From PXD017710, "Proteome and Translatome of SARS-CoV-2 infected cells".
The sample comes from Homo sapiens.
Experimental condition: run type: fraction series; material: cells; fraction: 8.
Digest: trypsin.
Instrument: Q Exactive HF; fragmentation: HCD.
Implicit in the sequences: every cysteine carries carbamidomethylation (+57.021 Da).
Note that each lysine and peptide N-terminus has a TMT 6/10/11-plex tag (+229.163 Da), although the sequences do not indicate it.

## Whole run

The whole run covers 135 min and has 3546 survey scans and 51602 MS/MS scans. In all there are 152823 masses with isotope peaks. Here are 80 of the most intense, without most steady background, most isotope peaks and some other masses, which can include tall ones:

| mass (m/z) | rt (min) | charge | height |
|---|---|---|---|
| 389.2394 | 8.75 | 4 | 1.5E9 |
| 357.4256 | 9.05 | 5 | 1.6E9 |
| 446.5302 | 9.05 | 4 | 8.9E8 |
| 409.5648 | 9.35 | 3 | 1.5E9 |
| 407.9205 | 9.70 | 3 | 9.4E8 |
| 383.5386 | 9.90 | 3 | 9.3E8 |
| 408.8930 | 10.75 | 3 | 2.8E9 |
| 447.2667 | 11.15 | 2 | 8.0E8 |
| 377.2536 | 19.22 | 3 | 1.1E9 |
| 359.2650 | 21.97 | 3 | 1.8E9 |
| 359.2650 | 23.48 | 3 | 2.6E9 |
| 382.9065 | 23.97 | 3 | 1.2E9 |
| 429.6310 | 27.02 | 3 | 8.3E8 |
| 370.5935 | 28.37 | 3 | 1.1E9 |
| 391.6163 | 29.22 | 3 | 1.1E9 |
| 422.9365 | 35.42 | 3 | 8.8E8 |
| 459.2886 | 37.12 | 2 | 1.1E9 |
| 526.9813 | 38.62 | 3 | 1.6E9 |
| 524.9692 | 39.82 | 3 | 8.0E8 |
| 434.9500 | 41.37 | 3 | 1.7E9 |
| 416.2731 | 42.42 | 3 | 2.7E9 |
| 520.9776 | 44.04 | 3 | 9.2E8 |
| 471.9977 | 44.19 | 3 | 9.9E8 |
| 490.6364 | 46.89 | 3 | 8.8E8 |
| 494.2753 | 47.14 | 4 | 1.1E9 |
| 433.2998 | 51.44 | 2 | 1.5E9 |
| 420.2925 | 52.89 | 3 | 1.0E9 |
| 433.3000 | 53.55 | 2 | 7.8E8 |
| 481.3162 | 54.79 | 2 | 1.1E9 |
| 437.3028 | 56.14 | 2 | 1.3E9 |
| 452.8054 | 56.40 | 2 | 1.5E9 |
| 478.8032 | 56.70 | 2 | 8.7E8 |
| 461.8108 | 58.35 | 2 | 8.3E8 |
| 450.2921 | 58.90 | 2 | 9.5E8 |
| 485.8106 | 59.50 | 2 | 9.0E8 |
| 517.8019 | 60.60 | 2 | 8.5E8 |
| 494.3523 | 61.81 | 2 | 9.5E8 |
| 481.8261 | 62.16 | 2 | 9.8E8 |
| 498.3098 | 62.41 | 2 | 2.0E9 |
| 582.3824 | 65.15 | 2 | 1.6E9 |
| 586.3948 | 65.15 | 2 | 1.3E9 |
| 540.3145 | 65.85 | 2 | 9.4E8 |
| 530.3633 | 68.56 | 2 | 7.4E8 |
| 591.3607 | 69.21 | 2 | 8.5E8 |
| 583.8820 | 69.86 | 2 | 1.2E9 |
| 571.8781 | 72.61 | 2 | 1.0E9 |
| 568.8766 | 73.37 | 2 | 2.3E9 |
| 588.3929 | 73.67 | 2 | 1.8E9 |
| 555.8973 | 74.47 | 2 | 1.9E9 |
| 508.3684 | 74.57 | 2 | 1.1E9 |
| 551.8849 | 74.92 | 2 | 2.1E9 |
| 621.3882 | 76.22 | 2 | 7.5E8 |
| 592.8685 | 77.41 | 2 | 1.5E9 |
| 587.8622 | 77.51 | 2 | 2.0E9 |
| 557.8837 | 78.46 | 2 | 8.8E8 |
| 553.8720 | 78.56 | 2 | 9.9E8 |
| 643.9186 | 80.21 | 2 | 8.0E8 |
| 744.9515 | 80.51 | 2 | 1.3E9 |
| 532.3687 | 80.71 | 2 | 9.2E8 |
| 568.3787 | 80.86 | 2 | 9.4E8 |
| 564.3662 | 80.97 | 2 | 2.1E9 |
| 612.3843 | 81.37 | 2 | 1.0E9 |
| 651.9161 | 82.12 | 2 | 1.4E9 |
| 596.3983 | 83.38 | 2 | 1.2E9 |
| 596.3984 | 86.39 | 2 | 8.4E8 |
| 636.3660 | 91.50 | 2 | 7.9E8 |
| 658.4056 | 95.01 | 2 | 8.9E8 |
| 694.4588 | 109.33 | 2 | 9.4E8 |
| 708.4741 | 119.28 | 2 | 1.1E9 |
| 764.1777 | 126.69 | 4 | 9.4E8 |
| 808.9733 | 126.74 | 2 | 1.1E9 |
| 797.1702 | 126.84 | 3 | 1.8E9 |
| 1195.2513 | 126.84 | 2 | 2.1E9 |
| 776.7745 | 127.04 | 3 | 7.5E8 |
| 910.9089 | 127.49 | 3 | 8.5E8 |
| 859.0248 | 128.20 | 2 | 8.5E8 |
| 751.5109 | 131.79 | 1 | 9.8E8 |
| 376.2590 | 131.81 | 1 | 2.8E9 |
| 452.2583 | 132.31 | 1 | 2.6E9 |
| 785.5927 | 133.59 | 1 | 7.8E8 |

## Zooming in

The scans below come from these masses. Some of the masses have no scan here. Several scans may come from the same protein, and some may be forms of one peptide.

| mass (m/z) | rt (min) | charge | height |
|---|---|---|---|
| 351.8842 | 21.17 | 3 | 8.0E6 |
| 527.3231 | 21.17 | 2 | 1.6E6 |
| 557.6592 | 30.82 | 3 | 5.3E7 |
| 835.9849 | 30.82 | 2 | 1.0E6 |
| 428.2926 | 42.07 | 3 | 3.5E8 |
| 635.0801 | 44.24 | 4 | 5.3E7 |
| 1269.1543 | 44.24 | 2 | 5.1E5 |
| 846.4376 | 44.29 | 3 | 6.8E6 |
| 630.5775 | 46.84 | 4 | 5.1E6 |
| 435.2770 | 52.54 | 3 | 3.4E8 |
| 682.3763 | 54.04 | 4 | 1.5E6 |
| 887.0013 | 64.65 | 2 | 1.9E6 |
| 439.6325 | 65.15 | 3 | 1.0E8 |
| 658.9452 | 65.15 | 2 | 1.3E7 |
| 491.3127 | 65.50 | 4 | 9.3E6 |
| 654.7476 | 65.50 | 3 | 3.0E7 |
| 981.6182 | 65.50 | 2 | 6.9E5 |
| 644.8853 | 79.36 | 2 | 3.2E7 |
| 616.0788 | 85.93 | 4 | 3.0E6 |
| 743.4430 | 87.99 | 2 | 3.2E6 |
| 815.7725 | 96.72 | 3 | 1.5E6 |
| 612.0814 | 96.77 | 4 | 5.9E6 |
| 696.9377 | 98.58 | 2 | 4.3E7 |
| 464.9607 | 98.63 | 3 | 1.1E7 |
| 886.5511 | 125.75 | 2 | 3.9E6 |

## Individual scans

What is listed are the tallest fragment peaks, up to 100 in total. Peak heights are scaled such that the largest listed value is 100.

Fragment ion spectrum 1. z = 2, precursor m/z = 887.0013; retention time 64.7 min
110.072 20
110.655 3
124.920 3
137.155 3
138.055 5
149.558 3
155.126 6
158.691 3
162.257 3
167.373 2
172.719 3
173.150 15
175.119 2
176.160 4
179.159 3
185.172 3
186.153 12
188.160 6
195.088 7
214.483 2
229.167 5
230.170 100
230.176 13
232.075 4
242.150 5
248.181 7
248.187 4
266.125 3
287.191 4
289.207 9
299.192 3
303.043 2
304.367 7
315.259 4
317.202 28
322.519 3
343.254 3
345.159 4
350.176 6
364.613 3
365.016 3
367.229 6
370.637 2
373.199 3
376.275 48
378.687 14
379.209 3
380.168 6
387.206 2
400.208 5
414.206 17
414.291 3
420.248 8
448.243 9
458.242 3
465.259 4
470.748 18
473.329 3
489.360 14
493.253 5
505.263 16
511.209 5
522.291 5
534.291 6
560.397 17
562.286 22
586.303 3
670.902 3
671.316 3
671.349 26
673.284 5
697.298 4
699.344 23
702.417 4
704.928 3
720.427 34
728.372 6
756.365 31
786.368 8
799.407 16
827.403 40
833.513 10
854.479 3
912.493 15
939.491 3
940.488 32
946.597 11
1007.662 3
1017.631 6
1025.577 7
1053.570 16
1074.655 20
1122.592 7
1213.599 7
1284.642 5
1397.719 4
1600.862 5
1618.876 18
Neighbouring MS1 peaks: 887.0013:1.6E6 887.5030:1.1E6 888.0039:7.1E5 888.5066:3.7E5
Labelled peaks: 376.275 -> y1, 489.360 -> y2, 560.397 -> y3, 720.427 -> y4, 833.513 -> y5, 946.597 -> y6, 1017.631 -> y7, 1074.655 -> y8, 317.202 -> b1, 448.243 -> b2, 505.263 -> b3, 562.286 -> b4, 699.344 -> b5, 756.365 -> b6, 378.687 -> b6^2+, 827.403 -> b7, 414.206 -> b7^2+, 940.488 -> b8, 470.748 -> b8^2+, 1053.570 -> b9, 1213.599 -> b10, 1284.642 -> b11, 1397.719 -> b12, 702.417 -> y4-18, 289.207 -> a1, 420.248 -> a2, 534.291 -> a4, 671.349 -> a5, 728.372 -> a6, 799.407 -> a7, 912.493 -> a8, 1025.577 -> a9, 195.088 -> GH internal, 232.075 -> CA internal, 242.150 -> GAL internal, 266.125 -> HGA internal, 345.159 -> ICA internal, 379.209 -> HGAL internal, 387.206 -> LIC internal, 458.242 -> ALIC internal, 110.072 -> imm. H, 230.170 -> cleaved tag
Proposed sequence: SMGGHGALICALK
Confidence: 0.99

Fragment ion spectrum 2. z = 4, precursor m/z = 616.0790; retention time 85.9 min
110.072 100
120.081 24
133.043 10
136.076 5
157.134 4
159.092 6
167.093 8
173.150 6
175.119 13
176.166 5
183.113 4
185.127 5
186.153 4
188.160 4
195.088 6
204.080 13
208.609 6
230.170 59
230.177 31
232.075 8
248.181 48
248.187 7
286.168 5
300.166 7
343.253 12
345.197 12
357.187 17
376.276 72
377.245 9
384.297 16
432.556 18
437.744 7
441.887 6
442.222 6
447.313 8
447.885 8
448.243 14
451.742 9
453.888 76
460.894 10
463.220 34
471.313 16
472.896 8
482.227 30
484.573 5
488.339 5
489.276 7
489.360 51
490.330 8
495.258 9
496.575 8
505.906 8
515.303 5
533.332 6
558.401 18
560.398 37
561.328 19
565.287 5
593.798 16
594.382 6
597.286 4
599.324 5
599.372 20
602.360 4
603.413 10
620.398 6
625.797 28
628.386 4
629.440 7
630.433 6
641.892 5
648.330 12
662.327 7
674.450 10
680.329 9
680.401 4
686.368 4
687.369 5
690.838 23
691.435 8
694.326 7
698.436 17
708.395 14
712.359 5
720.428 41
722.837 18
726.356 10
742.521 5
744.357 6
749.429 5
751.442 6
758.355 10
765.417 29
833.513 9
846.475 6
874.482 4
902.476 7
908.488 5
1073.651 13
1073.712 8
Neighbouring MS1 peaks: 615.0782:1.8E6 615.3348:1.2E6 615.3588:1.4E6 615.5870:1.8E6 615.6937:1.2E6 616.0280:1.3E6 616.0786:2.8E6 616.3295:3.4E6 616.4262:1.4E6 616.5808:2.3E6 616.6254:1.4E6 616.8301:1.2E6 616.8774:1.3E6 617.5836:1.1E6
Relative to scan 1, the neutral mass is about 688.30 Da heavier. The peaks in common include scan 1's y1, y2, y3, y4 and y5. Moved by the same mass, divided by the ion's charge: scan 1's b6^2+ to 722.837 (b12^2+ here), b7^2+ to 758.355 (b13^2+ here).
Labelled peaks: 376.276 -> y1, 489.360 -> y2, 560.398 -> y3, 720.428 -> y4, 833.513 -> y5, 448.243 -> b2, 561.328 -> b3, 708.395 -> b4, 765.417 -> b5, 902.476 -> b6, 451.742 -> b6^2+, 495.258 -> b7^2+, 597.286 -> b9^2+, 625.797 -> b10^2+, 694.326 -> b11^2+, 463.220 -> b11^3+, 722.837 -> b12^2+, 482.227 -> b12^3+, 758.355 -> b13^2+, 505.906 -> b13^3+, 533.332 -> a3, 680.401 -> a4, 874.482 -> a6, 157.134 -> AL-28 internal, 167.093 -> GH-28 internal, 185.127 -> AL internal, 195.088 -> GH internal, 204.080 -> CA-28 internal, 232.075 -> CA internal, 110.072 -> imm. H, 120.081 -> imm. F, 133.043 -> imm. C(cam), 230.170 -> cleaved tag
Proposed sequence: MSIFGHSM(ox)GGHGALICALK
Confidence: 0.99

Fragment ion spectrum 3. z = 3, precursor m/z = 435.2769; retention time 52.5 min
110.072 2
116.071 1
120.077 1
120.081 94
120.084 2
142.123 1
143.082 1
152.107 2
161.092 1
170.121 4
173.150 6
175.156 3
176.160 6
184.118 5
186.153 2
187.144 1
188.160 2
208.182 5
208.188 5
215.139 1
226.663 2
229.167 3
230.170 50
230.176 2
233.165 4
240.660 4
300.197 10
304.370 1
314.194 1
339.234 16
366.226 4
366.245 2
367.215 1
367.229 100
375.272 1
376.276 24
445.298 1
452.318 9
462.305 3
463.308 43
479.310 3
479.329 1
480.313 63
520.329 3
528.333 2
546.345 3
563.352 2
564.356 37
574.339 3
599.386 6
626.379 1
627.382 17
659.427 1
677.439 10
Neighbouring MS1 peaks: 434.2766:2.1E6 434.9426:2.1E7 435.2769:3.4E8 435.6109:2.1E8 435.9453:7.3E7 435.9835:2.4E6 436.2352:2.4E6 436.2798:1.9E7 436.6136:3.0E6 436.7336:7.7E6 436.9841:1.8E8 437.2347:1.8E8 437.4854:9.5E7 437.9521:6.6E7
Labelled peaks: 376.276 -> y1, 463.308 -> y2, 564.356 -> y3, 677.439 -> y4, 367.229 -> b1, 184.118 -> b1^2+, 480.313 -> b2, 240.660 -> b2^2+, 627.382 -> b3, 314.194 -> b3^2+, 445.298 -> y2-18, 546.345 -> y3-18, 659.427 -> y4-18, 462.305 -> b2-18, 339.234 -> a1, 452.318 -> a2, 599.386 -> a3, 187.144 -> LT-28 internal, 215.139 -> LT internal, 110.072 -> imm. H, 120.081 -> imm. F, 230.170 -> cleaved tag
Proposed sequence: HLFLTSK
Confidence: 0.70

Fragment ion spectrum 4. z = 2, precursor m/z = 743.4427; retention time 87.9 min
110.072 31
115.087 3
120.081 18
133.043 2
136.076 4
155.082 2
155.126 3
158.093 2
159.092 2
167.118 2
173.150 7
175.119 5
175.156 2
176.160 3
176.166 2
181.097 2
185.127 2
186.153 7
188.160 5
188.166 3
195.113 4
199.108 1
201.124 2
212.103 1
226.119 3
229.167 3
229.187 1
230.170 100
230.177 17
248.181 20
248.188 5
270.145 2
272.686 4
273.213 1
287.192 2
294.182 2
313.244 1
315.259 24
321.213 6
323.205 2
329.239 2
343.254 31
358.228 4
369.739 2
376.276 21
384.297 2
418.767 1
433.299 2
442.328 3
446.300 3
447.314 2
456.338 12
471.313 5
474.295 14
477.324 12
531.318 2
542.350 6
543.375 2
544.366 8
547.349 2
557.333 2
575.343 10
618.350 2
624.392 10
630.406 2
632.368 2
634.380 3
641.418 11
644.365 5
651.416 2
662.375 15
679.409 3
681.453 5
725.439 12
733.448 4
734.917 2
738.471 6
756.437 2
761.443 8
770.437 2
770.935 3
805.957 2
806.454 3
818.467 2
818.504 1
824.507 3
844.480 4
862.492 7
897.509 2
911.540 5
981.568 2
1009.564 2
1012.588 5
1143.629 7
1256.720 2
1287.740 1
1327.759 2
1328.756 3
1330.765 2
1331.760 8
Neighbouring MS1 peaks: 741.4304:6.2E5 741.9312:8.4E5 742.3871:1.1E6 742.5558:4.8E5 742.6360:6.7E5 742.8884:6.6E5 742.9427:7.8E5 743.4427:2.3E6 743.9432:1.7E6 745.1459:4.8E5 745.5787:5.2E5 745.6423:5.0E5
Labelled peaks: 376.276 -> y1, 477.324 -> y2, 624.392 -> y3, 725.439 -> y4, 824.507 -> y5, 911.540 -> y6, 1012.588 -> y7, 1143.629 -> y8, 343.254 -> b1, 474.295 -> b2, 575.343 -> b3, 662.375 -> b4, 761.443 -> b5, 862.492 -> b6, 1009.564 -> b7, 557.333 -> b3-18, 644.365 -> b4-18, 844.480 -> b6-18, 315.259 -> a1, 446.300 -> a2, 547.349 -> a3, 634.380 -> a4, 733.448 -> a5, 981.568 -> a7, 120.081 -> imm. F, 230.170 -> cleaved tag
Proposed sequence: IMTSVTFTK
Confidence: 0.99

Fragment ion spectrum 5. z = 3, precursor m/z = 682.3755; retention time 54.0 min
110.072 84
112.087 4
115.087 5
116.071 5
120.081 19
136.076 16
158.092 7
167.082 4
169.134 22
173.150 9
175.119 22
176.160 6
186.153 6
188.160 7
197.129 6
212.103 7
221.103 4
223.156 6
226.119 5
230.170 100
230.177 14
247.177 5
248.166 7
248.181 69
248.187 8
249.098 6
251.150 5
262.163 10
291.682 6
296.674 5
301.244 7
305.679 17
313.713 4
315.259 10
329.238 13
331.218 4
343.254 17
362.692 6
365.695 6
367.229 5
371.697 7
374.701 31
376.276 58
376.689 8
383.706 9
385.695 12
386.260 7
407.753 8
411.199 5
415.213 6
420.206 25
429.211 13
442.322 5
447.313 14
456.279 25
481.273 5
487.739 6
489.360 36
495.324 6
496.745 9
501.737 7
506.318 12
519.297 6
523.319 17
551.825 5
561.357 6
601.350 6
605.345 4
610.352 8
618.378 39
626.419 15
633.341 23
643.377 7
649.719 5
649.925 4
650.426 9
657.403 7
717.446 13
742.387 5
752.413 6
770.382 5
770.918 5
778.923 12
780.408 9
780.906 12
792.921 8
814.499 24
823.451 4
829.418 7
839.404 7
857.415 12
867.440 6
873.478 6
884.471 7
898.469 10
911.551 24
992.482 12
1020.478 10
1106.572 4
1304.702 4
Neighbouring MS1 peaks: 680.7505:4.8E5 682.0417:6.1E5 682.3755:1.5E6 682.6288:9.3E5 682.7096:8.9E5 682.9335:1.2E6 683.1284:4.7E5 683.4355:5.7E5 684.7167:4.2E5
Labelled peaks: none
Proposed sequence: unassigned

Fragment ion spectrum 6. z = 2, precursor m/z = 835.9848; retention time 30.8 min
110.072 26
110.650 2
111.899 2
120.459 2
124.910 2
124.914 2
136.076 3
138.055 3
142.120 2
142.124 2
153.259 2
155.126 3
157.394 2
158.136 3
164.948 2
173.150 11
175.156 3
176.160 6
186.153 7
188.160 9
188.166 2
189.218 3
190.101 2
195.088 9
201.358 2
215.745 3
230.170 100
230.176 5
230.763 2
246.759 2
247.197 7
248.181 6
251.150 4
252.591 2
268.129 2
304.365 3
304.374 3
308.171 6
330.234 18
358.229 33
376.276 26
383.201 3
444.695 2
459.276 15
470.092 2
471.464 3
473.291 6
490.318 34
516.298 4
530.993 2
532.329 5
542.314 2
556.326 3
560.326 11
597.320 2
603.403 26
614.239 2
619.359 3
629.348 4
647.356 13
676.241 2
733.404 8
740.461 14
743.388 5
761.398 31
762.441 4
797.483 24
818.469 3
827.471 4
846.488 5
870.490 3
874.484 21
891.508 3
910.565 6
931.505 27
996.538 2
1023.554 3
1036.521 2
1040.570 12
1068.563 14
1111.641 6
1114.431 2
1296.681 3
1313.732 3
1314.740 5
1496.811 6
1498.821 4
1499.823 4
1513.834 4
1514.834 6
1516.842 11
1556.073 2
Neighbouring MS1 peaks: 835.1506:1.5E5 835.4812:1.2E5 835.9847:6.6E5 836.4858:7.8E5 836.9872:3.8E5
Labelled peaks: 376.276 -> y1, 490.318 -> y2, 603.403 -> y3, 740.461 -> y4, 797.483 -> y5, 910.565 -> y6, 1111.641 -> y8, 556.326 -> y8^2+, 1313.732 -> y10, 358.229 -> b1, 459.276 -> b2, 560.326 -> b3, 647.356 -> b4, 761.398 -> b5, 874.484 -> b6, 931.505 -> b7, 1068.563 -> b8, 473.291 -> y2-17, 542.314 -> b3-18, 629.348 -> b4-18, 743.388 -> b5-18, 330.234 -> a1, 532.329 -> a3, 619.359 -> a4, 733.404 -> a5, 846.488 -> a6, 1040.570 -> a8, 827.471 -> parent-17^2+, 195.088 -> GH internal, 251.150 -> HL internal, 308.171 -> LGH internal, 110.072 -> imm. H, 230.170 -> cleaved tag, 1314.740 -> y10 iso1
Proposed sequence: QTTSNLGHLNK
Confidence: 0.99

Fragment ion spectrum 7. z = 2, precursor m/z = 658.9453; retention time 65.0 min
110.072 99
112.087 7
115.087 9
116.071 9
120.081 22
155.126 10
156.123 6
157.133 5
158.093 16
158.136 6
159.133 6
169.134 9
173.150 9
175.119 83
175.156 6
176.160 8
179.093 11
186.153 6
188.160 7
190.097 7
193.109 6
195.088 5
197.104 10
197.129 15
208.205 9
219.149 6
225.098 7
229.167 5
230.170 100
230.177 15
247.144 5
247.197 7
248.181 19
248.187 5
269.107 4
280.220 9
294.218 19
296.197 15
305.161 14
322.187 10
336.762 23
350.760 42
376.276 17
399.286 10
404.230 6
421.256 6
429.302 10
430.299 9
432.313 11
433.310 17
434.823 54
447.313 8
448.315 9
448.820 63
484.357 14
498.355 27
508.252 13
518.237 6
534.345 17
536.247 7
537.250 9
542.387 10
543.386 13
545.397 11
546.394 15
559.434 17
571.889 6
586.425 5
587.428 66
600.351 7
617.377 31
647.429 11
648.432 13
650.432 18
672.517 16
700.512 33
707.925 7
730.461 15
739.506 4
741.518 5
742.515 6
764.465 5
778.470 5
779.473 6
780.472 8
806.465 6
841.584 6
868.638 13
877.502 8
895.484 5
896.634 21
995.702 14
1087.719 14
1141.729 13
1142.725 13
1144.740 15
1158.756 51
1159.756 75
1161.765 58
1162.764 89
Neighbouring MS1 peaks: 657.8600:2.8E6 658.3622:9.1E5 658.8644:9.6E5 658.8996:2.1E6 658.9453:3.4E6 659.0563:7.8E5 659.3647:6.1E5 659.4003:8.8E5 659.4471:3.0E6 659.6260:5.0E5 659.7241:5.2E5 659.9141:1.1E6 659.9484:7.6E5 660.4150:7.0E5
Labelled peaks: 175.119 -> y1, 322.187 -> y2, 421.256 -> y3, 617.377 -> y5, 730.461 -> y6, 587.428 -> b1, 700.512 -> b2, 896.634 -> b4, 448.820 -> b4^2+, 995.702 -> b5, 498.355 -> b5^2+, 571.889 -> b6^2+, 158.093 -> y1-17, 305.161 -> y2-17, 404.230 -> y3-17, 600.351 -> y5-17, 559.434 -> a1, 672.517 -> a2, 868.638 -> a4, 650.432 -> parent-17^2+, 296.197 -> PVV internal, 112.087 -> imm. R-17, 120.081 -> imm. F, 230.170 -> cleaved tag
Proposed sequence: KIPVVFR
Confidence: 0.95

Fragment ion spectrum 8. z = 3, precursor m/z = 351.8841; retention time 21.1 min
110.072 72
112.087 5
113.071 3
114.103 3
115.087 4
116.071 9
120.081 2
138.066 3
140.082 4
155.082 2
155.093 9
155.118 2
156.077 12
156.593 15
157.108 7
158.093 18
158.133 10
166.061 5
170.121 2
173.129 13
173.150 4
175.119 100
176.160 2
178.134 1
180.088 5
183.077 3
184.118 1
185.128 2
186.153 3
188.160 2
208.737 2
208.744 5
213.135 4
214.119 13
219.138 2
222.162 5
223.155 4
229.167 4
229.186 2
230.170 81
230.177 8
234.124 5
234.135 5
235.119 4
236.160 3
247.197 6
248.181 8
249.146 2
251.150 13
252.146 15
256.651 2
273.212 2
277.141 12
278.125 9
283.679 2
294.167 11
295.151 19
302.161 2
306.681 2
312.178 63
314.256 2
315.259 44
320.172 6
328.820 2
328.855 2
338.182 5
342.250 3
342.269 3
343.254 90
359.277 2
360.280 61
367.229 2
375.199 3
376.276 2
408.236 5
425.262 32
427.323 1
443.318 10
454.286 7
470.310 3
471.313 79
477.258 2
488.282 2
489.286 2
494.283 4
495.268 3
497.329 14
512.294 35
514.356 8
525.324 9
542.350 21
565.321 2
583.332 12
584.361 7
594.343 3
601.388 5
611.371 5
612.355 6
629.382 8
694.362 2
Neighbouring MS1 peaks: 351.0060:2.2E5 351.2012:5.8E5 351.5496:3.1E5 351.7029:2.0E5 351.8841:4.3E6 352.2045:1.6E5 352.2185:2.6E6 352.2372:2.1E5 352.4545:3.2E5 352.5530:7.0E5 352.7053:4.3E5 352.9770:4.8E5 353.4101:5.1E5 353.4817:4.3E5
Labelled peaks: 175.119 -> y1, 312.178 -> y2, 156.593 -> y2^2+, 425.262 -> y3, 213.135 -> y3^2+, 512.294 -> y4, 256.651 -> y4^2+, 583.332 -> y5, 343.254 -> b1, 471.313 -> b2, 542.350 -> b3, 629.382 -> b4, 157.108 -> y1-18, 158.093 -> y1-17, 294.167 -> y2-18, 295.151 -> y2-17, 408.236 -> y3-17, 494.283 -> y4-18, 495.268 -> y4-17, 565.321 -> y5-18, 694.362 -> y6-17, 454.286 -> b2-17, 525.324 -> b3-17, 611.371 -> b4-18, 612.355 -> b4-17, 315.259 -> a1, 443.318 -> a2, 514.356 -> a3, 601.388 -> a4, 223.155 -> LH-28 internal, 251.150 -> LH internal, 320.172 -> SLH-18 internal, 338.182 -> SLH internal, 110.072 -> imm. H, 112.087 -> imm. R-17, 230.170 -> cleaved tag
Proposed sequence: IQASLHR
Confidence: 0.99

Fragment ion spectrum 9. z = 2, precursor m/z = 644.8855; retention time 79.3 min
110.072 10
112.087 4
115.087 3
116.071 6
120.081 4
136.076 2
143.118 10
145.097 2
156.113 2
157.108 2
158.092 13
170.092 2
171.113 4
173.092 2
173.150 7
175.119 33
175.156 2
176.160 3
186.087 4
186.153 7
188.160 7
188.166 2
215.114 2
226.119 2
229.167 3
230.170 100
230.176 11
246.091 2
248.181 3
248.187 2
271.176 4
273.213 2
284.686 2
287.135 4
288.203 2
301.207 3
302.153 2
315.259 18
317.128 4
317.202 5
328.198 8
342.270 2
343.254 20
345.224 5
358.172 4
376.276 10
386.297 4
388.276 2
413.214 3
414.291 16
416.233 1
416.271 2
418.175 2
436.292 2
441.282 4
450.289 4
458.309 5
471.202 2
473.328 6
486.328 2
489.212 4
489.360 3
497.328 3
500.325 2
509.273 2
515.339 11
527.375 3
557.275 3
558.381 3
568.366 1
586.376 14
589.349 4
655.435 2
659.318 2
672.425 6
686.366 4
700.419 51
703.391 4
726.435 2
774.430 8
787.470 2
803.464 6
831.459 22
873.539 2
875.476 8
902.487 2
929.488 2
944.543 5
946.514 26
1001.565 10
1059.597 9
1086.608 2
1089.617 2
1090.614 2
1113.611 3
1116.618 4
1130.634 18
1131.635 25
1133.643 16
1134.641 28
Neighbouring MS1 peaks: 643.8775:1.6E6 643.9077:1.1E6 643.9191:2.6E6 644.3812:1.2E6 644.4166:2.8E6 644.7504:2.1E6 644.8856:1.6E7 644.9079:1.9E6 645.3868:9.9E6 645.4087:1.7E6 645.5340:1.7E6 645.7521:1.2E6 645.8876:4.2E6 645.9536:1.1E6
Labelled peaks: 175.119 -> y1, 288.203 -> y2, 345.224 -> y3, 458.309 -> y4, 589.349 -> y5, 703.391 -> y6, 774.430 -> y7, 875.476 -> y8, 946.514 -> y9, 343.254 -> b1, 414.291 -> b2, 515.339 -> b3, 586.376 -> b4, 700.419 -> b5, 831.459 -> b6, 944.543 -> b7, 1001.565 -> b8, 157.108 -> y1-18, 158.092 -> y1-17, 271.176 -> y2-17, 328.198 -> y3-17, 441.282 -> y4-17, 686.366 -> y6-17, 929.488 -> y9-17, 497.328 -> b3-18, 568.366 -> b4-18, 315.259 -> a1, 386.297 -> a2, 558.381 -> a4, 672.425 -> a5, 803.464 -> a6, 143.118 -> LG-28 internal, 145.097 -> AT-28 internal, 171.113 -> LG internal, 173.092 -> AT internal, 186.087 -> AN internal, 246.091 -> NM internal, 287.135 -> TAN internal, 302.153 -> MLG internal, 317.128 -> ANM internal, 358.172 -> ATAN internal, 418.175 -> TANM internal, 112.087 -> imm. R-17, 230.170 -> cleaved tag
Proposed sequence: IATANMLGIR
Confidence: 0.99

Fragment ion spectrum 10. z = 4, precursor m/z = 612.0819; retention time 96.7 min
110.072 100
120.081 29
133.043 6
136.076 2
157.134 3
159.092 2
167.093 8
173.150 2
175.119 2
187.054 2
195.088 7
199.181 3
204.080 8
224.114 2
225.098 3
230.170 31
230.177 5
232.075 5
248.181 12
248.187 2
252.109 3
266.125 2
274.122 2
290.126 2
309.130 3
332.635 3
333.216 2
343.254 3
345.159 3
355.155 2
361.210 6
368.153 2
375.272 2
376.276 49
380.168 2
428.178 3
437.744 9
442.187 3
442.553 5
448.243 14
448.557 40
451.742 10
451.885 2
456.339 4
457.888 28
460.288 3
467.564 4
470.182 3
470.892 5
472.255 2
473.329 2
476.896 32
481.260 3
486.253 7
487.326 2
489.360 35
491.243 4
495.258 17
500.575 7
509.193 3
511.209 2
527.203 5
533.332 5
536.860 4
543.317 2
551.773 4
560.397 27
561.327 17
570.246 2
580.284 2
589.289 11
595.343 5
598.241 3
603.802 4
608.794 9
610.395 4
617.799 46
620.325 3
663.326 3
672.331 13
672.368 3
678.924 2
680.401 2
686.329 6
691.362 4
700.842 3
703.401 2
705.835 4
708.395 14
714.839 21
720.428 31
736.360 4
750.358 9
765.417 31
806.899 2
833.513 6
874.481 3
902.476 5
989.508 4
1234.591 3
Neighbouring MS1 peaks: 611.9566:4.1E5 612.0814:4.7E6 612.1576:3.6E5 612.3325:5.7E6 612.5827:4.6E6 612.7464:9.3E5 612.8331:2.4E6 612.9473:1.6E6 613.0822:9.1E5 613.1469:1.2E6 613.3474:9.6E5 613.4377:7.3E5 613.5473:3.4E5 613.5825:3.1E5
Against scan 2, the neutral mass is about 15.99 Da lighter. Recurring here: scan 2's b6, b6^2+, b7^2+, y1, y2, y3, y4 and y5. Moved by the same mass, divided by the ion's charge: that scan's b9^2+ to 589.289, b10^2+ to 617.799, b11^2+ to 686.329, b11^3+ to 457.888, b12^2+ to 714.839.
Labelled peaks: 376.276 -> y1, 489.360 -> y2, 560.397 -> y3, 720.428 -> y4, 833.513 -> y5, 361.210 -> b1, 448.243 -> b2, 561.327 -> b3, 708.395 -> b4, 765.417 -> b5, 902.476 -> b6, 451.742 -> b6^2+, 989.508 -> b7, 495.258 -> b7^2+, 589.289 -> b9^2+, 1234.591 -> b10, 617.799 -> b10^2+, 686.329 -> b11^2+, 457.888 -> b11^3+, 714.839 -> b12^2+, 476.896 -> b12^3+, 750.358 -> b13^2+, 500.575 -> b13^3+, 806.899 -> b14^2+, 703.401 -> y4-17, 543.317 -> b3-18, 486.253 -> b7-18^2+, 551.773 -> b8-18^2+, 580.284 -> b9-18^2+, 608.794 -> b10-18^2+, 705.835 -> b12-18^2+, 333.216 -> a1, 533.332 -> a3, 680.401 -> a4, 874.481 -> a6, 167.093 -> GH-28 internal, 195.088 -> GH internal, 204.080 -> CA-28 internal, 225.098 -> HS internal, 232.075 -> CA internal, 252.109 -> GGH internal, 266.125 -> HGA internal, 274.122 -> IC internal, 309.130 -> GGHG internal, 345.159 -> ICA internal, 110.072 -> imm. H, 120.081 -> imm. F, 133.043 -> imm. C(cam), 230.170 -> cleaved tag
Proposed sequence: MSIFGHSMGGHGALICALK
Confidence: 0.99

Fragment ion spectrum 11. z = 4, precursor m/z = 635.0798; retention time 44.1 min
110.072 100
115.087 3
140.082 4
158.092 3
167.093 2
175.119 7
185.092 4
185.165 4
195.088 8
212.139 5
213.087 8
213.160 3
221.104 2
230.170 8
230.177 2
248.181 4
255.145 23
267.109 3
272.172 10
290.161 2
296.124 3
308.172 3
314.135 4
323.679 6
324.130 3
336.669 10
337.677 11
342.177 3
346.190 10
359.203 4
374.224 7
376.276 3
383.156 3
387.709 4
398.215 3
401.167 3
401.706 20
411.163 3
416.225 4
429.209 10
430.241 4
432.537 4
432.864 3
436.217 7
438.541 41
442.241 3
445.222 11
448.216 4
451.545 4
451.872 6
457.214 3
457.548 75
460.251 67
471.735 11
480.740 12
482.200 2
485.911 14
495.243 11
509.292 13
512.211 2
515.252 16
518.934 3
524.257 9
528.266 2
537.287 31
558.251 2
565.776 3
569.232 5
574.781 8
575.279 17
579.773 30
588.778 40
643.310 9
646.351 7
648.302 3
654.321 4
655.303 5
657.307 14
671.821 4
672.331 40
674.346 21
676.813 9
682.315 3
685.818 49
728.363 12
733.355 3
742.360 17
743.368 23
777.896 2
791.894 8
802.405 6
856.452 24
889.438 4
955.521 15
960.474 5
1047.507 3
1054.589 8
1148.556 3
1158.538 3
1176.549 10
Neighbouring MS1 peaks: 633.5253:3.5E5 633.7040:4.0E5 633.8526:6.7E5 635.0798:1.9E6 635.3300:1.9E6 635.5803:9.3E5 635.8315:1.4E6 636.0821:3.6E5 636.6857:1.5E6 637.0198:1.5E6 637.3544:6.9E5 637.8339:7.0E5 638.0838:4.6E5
Labelled peaks: 175.119 -> y1, 272.172 -> y2, 359.203 -> y3, 460.251 -> y4, 575.279 -> y5, 672.331 -> y6, 336.669 -> y6^2+, 743.368 -> y7, 856.452 -> y8, 955.521 -> y9, 1054.589 -> y10, 374.224 -> b2, 537.287 -> b3, 674.346 -> b4, 337.677 -> b4^2+, 802.405 -> b5, 401.706 -> b5^2+, 889.438 -> b6, 445.222 -> b6^2+, 960.474 -> b7, 480.740 -> b7^2+, 1047.507 -> b8, 524.257 -> b8^2+, 1176.549 -> b9, 588.778 -> b9^2+, 657.307 -> b10^2+, 438.541 -> b10^3+, 685.818 -> b11^2+, 457.548 -> b11^3+, 742.360 -> b12^2+, 495.243 -> b12^3+, 791.894 -> b13^2+, 528.266 -> b13^3+, 158.092 -> y1-17, 255.145 -> y2-17, 342.177 -> y3-17, 442.241 -> y4-18, 558.251 -> y5-17, 654.321 -> y6-18, 655.303 -> y6-17, 436.217 -> b6-18^2+, 471.735 -> b7-18^2+, 515.252 -> b8-18^2+, 1158.538 -> b9-18, 579.773 -> b9-18^2+, 648.302 -> b10-18^2+, 676.813 -> b11-18^2+, 733.355 -> b12-18^2+, 509.292 -> a3, 646.351 -> a4, 1148.556 -> a9, 167.093 -> HG-28 internal, 185.092 -> SP internal, 185.165 -> LV-28 internal, 195.088 -> HG internal, 213.087 -> PD internal, 213.160 -> LV internal, 267.109 -> EH internal, 296.124 -> PDT-18 internal, 308.172 -> HGL internal, 314.135 -> PDT internal, 324.130 -> EHG internal, 401.167 -> PDTS internal, 411.163 -> SEHG internal, 110.072 -> imm. H, 230.170 -> cleaved tag
Proposed sequence: SGYHQSASEHGLVVIAPDTSPR
Confidence: 0.99

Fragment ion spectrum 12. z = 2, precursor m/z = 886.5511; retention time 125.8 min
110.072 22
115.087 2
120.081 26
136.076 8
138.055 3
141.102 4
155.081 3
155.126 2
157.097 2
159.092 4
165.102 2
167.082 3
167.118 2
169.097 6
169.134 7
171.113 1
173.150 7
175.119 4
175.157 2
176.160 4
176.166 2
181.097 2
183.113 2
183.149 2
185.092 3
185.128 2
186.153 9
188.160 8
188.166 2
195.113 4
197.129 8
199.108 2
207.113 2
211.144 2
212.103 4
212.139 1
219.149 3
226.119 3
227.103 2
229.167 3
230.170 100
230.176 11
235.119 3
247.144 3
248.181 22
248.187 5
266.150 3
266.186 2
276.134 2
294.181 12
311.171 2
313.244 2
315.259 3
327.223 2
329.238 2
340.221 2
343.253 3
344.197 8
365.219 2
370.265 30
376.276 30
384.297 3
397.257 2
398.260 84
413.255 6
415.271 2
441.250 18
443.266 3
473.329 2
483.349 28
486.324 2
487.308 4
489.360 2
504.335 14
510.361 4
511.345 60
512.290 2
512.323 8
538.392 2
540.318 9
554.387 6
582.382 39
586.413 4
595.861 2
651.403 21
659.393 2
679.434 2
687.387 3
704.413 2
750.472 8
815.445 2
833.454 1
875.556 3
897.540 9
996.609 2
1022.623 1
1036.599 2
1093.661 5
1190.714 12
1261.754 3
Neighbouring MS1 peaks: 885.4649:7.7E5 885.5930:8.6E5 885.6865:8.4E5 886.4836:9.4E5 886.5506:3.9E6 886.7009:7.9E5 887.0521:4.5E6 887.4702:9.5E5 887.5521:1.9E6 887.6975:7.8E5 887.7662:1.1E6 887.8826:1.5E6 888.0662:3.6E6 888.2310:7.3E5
Labelled peaks: 376.276 -> y1, 504.335 -> y2, 651.403 -> y3, 750.472 -> y4, 897.540 -> y5, 996.609 -> y6, 1093.661 -> y7, 1190.714 -> y8, 595.861 -> y8^2+, 1261.754 -> y9, 327.223 -> b1, 398.260 -> b2, 511.345 -> b3, 582.382 -> b4, 679.434 -> b5, 875.556 -> b7, 1022.623 -> b8, 486.324 -> y2-18, 487.308 -> y2-17, 370.265 -> a2, 483.349 -> a3, 554.387 -> a4, 141.102 -> AP-28 internal, 167.118 -> PP-28 internal, 169.097 -> AP internal, 169.134 -> PV-28 internal, 185.128 -> AI internal, 195.113 -> PP internal, 197.129 -> PV internal, 219.149 -> VF-28 internal, 247.144 -> VF internal, 266.150 -> APP internal, 276.134 -> FQ internal, 294.181 -> PPV internal, 344.197 -> PVF internal, 365.219 -> APPV internal, 441.250 -> PPVF internal, 443.266 -> PVFV internal, 540.318 -> PPVFV internal, 687.387 -> PPVFVF internal, 120.081 -> imm. F, 230.170 -> cleaved tag
Proposed sequence: PAIAPPVFVFQK
Confidence: 0.99

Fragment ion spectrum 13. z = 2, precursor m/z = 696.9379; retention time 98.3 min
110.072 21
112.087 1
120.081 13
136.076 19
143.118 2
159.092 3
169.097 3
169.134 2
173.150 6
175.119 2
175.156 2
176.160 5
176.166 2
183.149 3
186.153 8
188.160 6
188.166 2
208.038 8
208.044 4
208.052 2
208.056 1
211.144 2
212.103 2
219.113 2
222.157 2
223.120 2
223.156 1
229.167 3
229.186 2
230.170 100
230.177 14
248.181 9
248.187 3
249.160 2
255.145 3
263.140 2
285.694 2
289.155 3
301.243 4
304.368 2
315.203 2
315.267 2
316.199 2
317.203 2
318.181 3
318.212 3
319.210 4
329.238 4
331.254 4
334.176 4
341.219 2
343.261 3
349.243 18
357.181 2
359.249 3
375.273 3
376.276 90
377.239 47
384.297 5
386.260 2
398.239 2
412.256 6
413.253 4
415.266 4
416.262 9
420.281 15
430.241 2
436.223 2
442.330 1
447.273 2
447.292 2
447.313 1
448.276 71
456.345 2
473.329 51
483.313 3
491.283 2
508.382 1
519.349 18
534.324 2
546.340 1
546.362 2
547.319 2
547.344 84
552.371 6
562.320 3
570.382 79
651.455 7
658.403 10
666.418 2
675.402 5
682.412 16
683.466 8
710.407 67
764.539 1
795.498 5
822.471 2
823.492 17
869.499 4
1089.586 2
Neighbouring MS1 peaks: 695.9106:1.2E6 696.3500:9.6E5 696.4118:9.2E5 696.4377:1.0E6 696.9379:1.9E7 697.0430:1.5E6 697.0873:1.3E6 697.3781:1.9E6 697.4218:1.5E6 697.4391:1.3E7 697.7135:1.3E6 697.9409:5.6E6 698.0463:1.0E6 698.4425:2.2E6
Labelled peaks: 376.276 -> y1, 473.329 -> y2, 570.382 -> y3, 683.466 -> y4, 377.239 -> b1, 448.276 -> b2, 547.344 -> b3, 710.407 -> b4, 823.492 -> b5, 359.249 -> y1-17, 552.371 -> y3-18, 349.243 -> a1, 420.281 -> a2, 519.349 -> a3, 682.412 -> a4, 795.498 -> a5, 183.149 -> LP-28 internal, 211.144 -> LP internal, 263.140 -> VY internal, 334.176 -> AVY internal, 120.081 -> imm. F, 136.076 -> imm. Y, 230.170 -> cleaved tag
Proposed sequence: FAVYLPPK
Confidence: 0.99

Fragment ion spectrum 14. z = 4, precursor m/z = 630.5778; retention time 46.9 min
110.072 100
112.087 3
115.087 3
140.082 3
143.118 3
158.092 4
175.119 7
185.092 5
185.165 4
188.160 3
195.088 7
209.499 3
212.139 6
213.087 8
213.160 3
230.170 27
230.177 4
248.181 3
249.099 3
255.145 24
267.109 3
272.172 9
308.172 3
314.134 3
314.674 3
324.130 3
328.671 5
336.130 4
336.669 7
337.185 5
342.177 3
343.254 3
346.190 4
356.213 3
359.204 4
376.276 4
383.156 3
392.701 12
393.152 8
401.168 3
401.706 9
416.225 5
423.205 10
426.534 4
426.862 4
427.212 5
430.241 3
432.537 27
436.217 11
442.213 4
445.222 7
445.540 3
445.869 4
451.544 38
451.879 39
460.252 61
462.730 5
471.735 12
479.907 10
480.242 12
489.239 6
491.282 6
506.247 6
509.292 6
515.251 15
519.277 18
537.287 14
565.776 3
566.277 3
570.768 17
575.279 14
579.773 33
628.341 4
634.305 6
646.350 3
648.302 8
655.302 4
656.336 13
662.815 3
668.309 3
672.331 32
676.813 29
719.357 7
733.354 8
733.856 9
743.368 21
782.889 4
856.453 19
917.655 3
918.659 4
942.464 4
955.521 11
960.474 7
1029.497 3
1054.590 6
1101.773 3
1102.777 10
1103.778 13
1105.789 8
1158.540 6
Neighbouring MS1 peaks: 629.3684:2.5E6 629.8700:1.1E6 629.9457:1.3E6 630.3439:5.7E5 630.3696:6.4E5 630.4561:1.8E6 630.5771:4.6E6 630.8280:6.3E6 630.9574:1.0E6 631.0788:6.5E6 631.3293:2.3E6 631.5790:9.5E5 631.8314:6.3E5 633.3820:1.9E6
Labelled peaks: none
Proposed sequence: unassigned

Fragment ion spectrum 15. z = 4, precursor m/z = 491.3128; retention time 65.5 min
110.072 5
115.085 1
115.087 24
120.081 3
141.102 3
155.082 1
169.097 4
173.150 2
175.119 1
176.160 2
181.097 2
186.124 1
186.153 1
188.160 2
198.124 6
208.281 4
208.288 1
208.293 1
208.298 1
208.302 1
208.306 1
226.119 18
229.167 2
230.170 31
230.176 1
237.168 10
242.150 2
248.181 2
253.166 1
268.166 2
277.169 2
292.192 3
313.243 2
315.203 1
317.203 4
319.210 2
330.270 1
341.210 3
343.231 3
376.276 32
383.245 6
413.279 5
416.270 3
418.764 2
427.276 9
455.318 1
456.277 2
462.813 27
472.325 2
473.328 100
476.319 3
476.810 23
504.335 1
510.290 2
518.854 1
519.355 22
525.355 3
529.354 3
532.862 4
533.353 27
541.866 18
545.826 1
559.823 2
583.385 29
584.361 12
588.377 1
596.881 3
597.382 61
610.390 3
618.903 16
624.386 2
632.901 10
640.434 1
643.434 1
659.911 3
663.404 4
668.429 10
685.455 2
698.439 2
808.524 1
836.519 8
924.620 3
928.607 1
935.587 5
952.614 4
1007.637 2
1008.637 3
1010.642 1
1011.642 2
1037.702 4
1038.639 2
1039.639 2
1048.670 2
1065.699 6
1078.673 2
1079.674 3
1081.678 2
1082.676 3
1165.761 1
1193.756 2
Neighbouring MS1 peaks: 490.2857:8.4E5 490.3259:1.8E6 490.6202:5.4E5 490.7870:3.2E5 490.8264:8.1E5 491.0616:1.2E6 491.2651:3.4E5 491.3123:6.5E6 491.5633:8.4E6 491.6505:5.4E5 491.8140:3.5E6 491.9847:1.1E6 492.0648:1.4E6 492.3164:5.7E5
Labelled peaks: 376.276 -> y1, 473.328 -> y2, 237.168 -> y2^2+, 698.439 -> y4, 317.203 -> b1, 416.270 -> b2, 529.354 -> b3, 685.455 -> b4, 343.231 -> b4^2+, 427.276 -> b6^2+, 952.614 -> b7, 476.810 -> b7^2+, 1065.699 -> b8, 533.353 -> b8^2+, 1193.756 -> b9, 597.382 -> b9^2+, 632.901 -> b10^2+, 455.318 -> y2-18, 584.361 -> y3-17, 341.210 -> y4-17^2+, 668.429 -> b4-17, 383.245 -> b5-17^2+, 836.519 -> b6-17, 418.764 -> b6-17^2+, 935.587 -> b7-17, 1048.670 -> b8-17, 588.377 -> b9-18^2+, 624.386 -> b10-17^2+, 924.620 -> a7, 1037.702 -> a8, 1165.761 -> a9, 141.102 -> PA-28 internal, 169.097 -> PA internal, 198.124 -> PQ-28 internal, 226.119 -> PQ internal, 242.150 -> LQ internal, 268.166 -> PAV internal, 230.170 -> cleaved tag
Proposed sequence: SVLRPAVLQAPQPK
Confidence: 0.99

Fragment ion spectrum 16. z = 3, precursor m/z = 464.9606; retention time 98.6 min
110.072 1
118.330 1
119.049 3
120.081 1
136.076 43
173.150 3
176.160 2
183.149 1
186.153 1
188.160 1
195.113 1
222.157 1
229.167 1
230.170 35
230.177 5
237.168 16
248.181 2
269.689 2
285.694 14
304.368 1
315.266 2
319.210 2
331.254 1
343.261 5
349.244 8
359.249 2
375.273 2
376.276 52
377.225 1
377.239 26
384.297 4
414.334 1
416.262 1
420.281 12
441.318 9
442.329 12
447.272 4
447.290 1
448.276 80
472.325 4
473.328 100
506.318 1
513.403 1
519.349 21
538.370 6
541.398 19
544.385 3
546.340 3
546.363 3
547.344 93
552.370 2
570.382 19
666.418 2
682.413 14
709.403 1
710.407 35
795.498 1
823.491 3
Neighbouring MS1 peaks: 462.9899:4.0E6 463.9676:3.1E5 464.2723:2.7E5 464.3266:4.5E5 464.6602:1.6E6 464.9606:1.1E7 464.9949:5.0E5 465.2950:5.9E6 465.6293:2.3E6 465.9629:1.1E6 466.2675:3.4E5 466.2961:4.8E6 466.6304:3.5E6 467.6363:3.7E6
Same neutral mass as scan 13, in a different charge state and at about the same time. Shared peaks include scan 13's b1, b2, b3, b4, b5, y1, y2 and y3.
Labelled peaks: 376.276 -> y1, 473.328 -> y2, 237.168 -> y2^2+, 570.382 -> y3, 285.694 -> y3^2+, 377.239 -> b1, 448.276 -> b2, 547.344 -> b3, 710.407 -> b4, 823.491 -> b5, 359.249 -> y1-17, 552.370 -> y3-18, 349.244 -> a1, 420.281 -> a2, 519.349 -> a3, 682.413 -> a4, 795.498 -> a5, 195.113 -> PP internal, 120.081 -> imm. F, 136.076 -> imm. Y, 230.170 -> cleaved tag
Proposed sequence: FAVYLPPK
Confidence: 0.99

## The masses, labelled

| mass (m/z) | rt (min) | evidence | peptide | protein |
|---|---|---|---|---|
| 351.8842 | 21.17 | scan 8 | IQASLHR | ECD |
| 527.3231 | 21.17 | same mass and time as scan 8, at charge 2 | IQASLHR | ECD |
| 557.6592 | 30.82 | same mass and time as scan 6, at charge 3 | QTTSNLGHLNK | PSMD14 |
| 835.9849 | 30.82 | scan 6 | QTTSNLGHLNK | PSMD14 |
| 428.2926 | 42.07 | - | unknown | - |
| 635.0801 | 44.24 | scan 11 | SGYHQSASEHGLVVIAPDTSPR | ESD |
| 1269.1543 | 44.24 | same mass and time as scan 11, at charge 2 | SGYHQSASEHGLVVIAPDTSPR | ESD |
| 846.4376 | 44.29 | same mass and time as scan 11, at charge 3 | SGYHQSASEHGLVVIAPDTSPR | ESD |
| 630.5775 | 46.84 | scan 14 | unknown | - |
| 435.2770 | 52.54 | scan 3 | HLFLTSK (uncertain) | OLA1, if the peptide is right |
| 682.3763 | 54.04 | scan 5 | unknown | - |
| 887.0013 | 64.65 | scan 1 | SMGGHGALICALK | ESD |
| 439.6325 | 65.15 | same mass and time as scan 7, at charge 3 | KIPVVFR | ESD |
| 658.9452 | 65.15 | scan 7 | KIPVVFR | ESD |
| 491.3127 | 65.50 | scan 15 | SVLRPAVLQAPQPK | RANBP3 |
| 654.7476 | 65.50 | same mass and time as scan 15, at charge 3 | SVLRPAVLQAPQPK | RANBP3 |
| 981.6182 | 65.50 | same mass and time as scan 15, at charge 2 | SVLRPAVLQAPQPK | RANBP3 |
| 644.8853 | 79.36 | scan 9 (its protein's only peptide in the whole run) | IATANMLGIR | MRPL16 (rests on one peptide) |
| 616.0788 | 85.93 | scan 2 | MSIFGHSM(ox)GGHGALICALK | ESD |
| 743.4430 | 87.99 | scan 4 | IMTSVTFTK | ECD |
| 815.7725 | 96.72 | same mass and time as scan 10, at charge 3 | MSIFGHSMGGHGALICALK | ESD |
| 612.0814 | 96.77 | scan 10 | MSIFGHSMGGHGALICALK | ESD |
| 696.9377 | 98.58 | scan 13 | FAVYLPPK | ESD |
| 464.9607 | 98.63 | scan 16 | FAVYLPPK | ESD |
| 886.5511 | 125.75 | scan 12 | PAIAPPVFVFQK | RANBP3 |

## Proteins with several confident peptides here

- Scans 1, 2, 7, 10, 11, 13 and 16: 5 peptides of S-formylglutathione hydrolase (ESD, P10768). These scans cover residues 32-39, 65-86, 143-161 and 247-253 of its 282 residues.
- Scans 4 and 8: 2 peptides of Protein ecdysoneless homolog (ECD, O95905). These scans cover residues 202-208 and 258-266 of its 644 residues.
- Scans 12 and 15: 2 peptides of Ran-binding protein 3 (RANBP3, Q9H6Z4). These scans cover residues 10-21 and 170-183 of its 567 residues.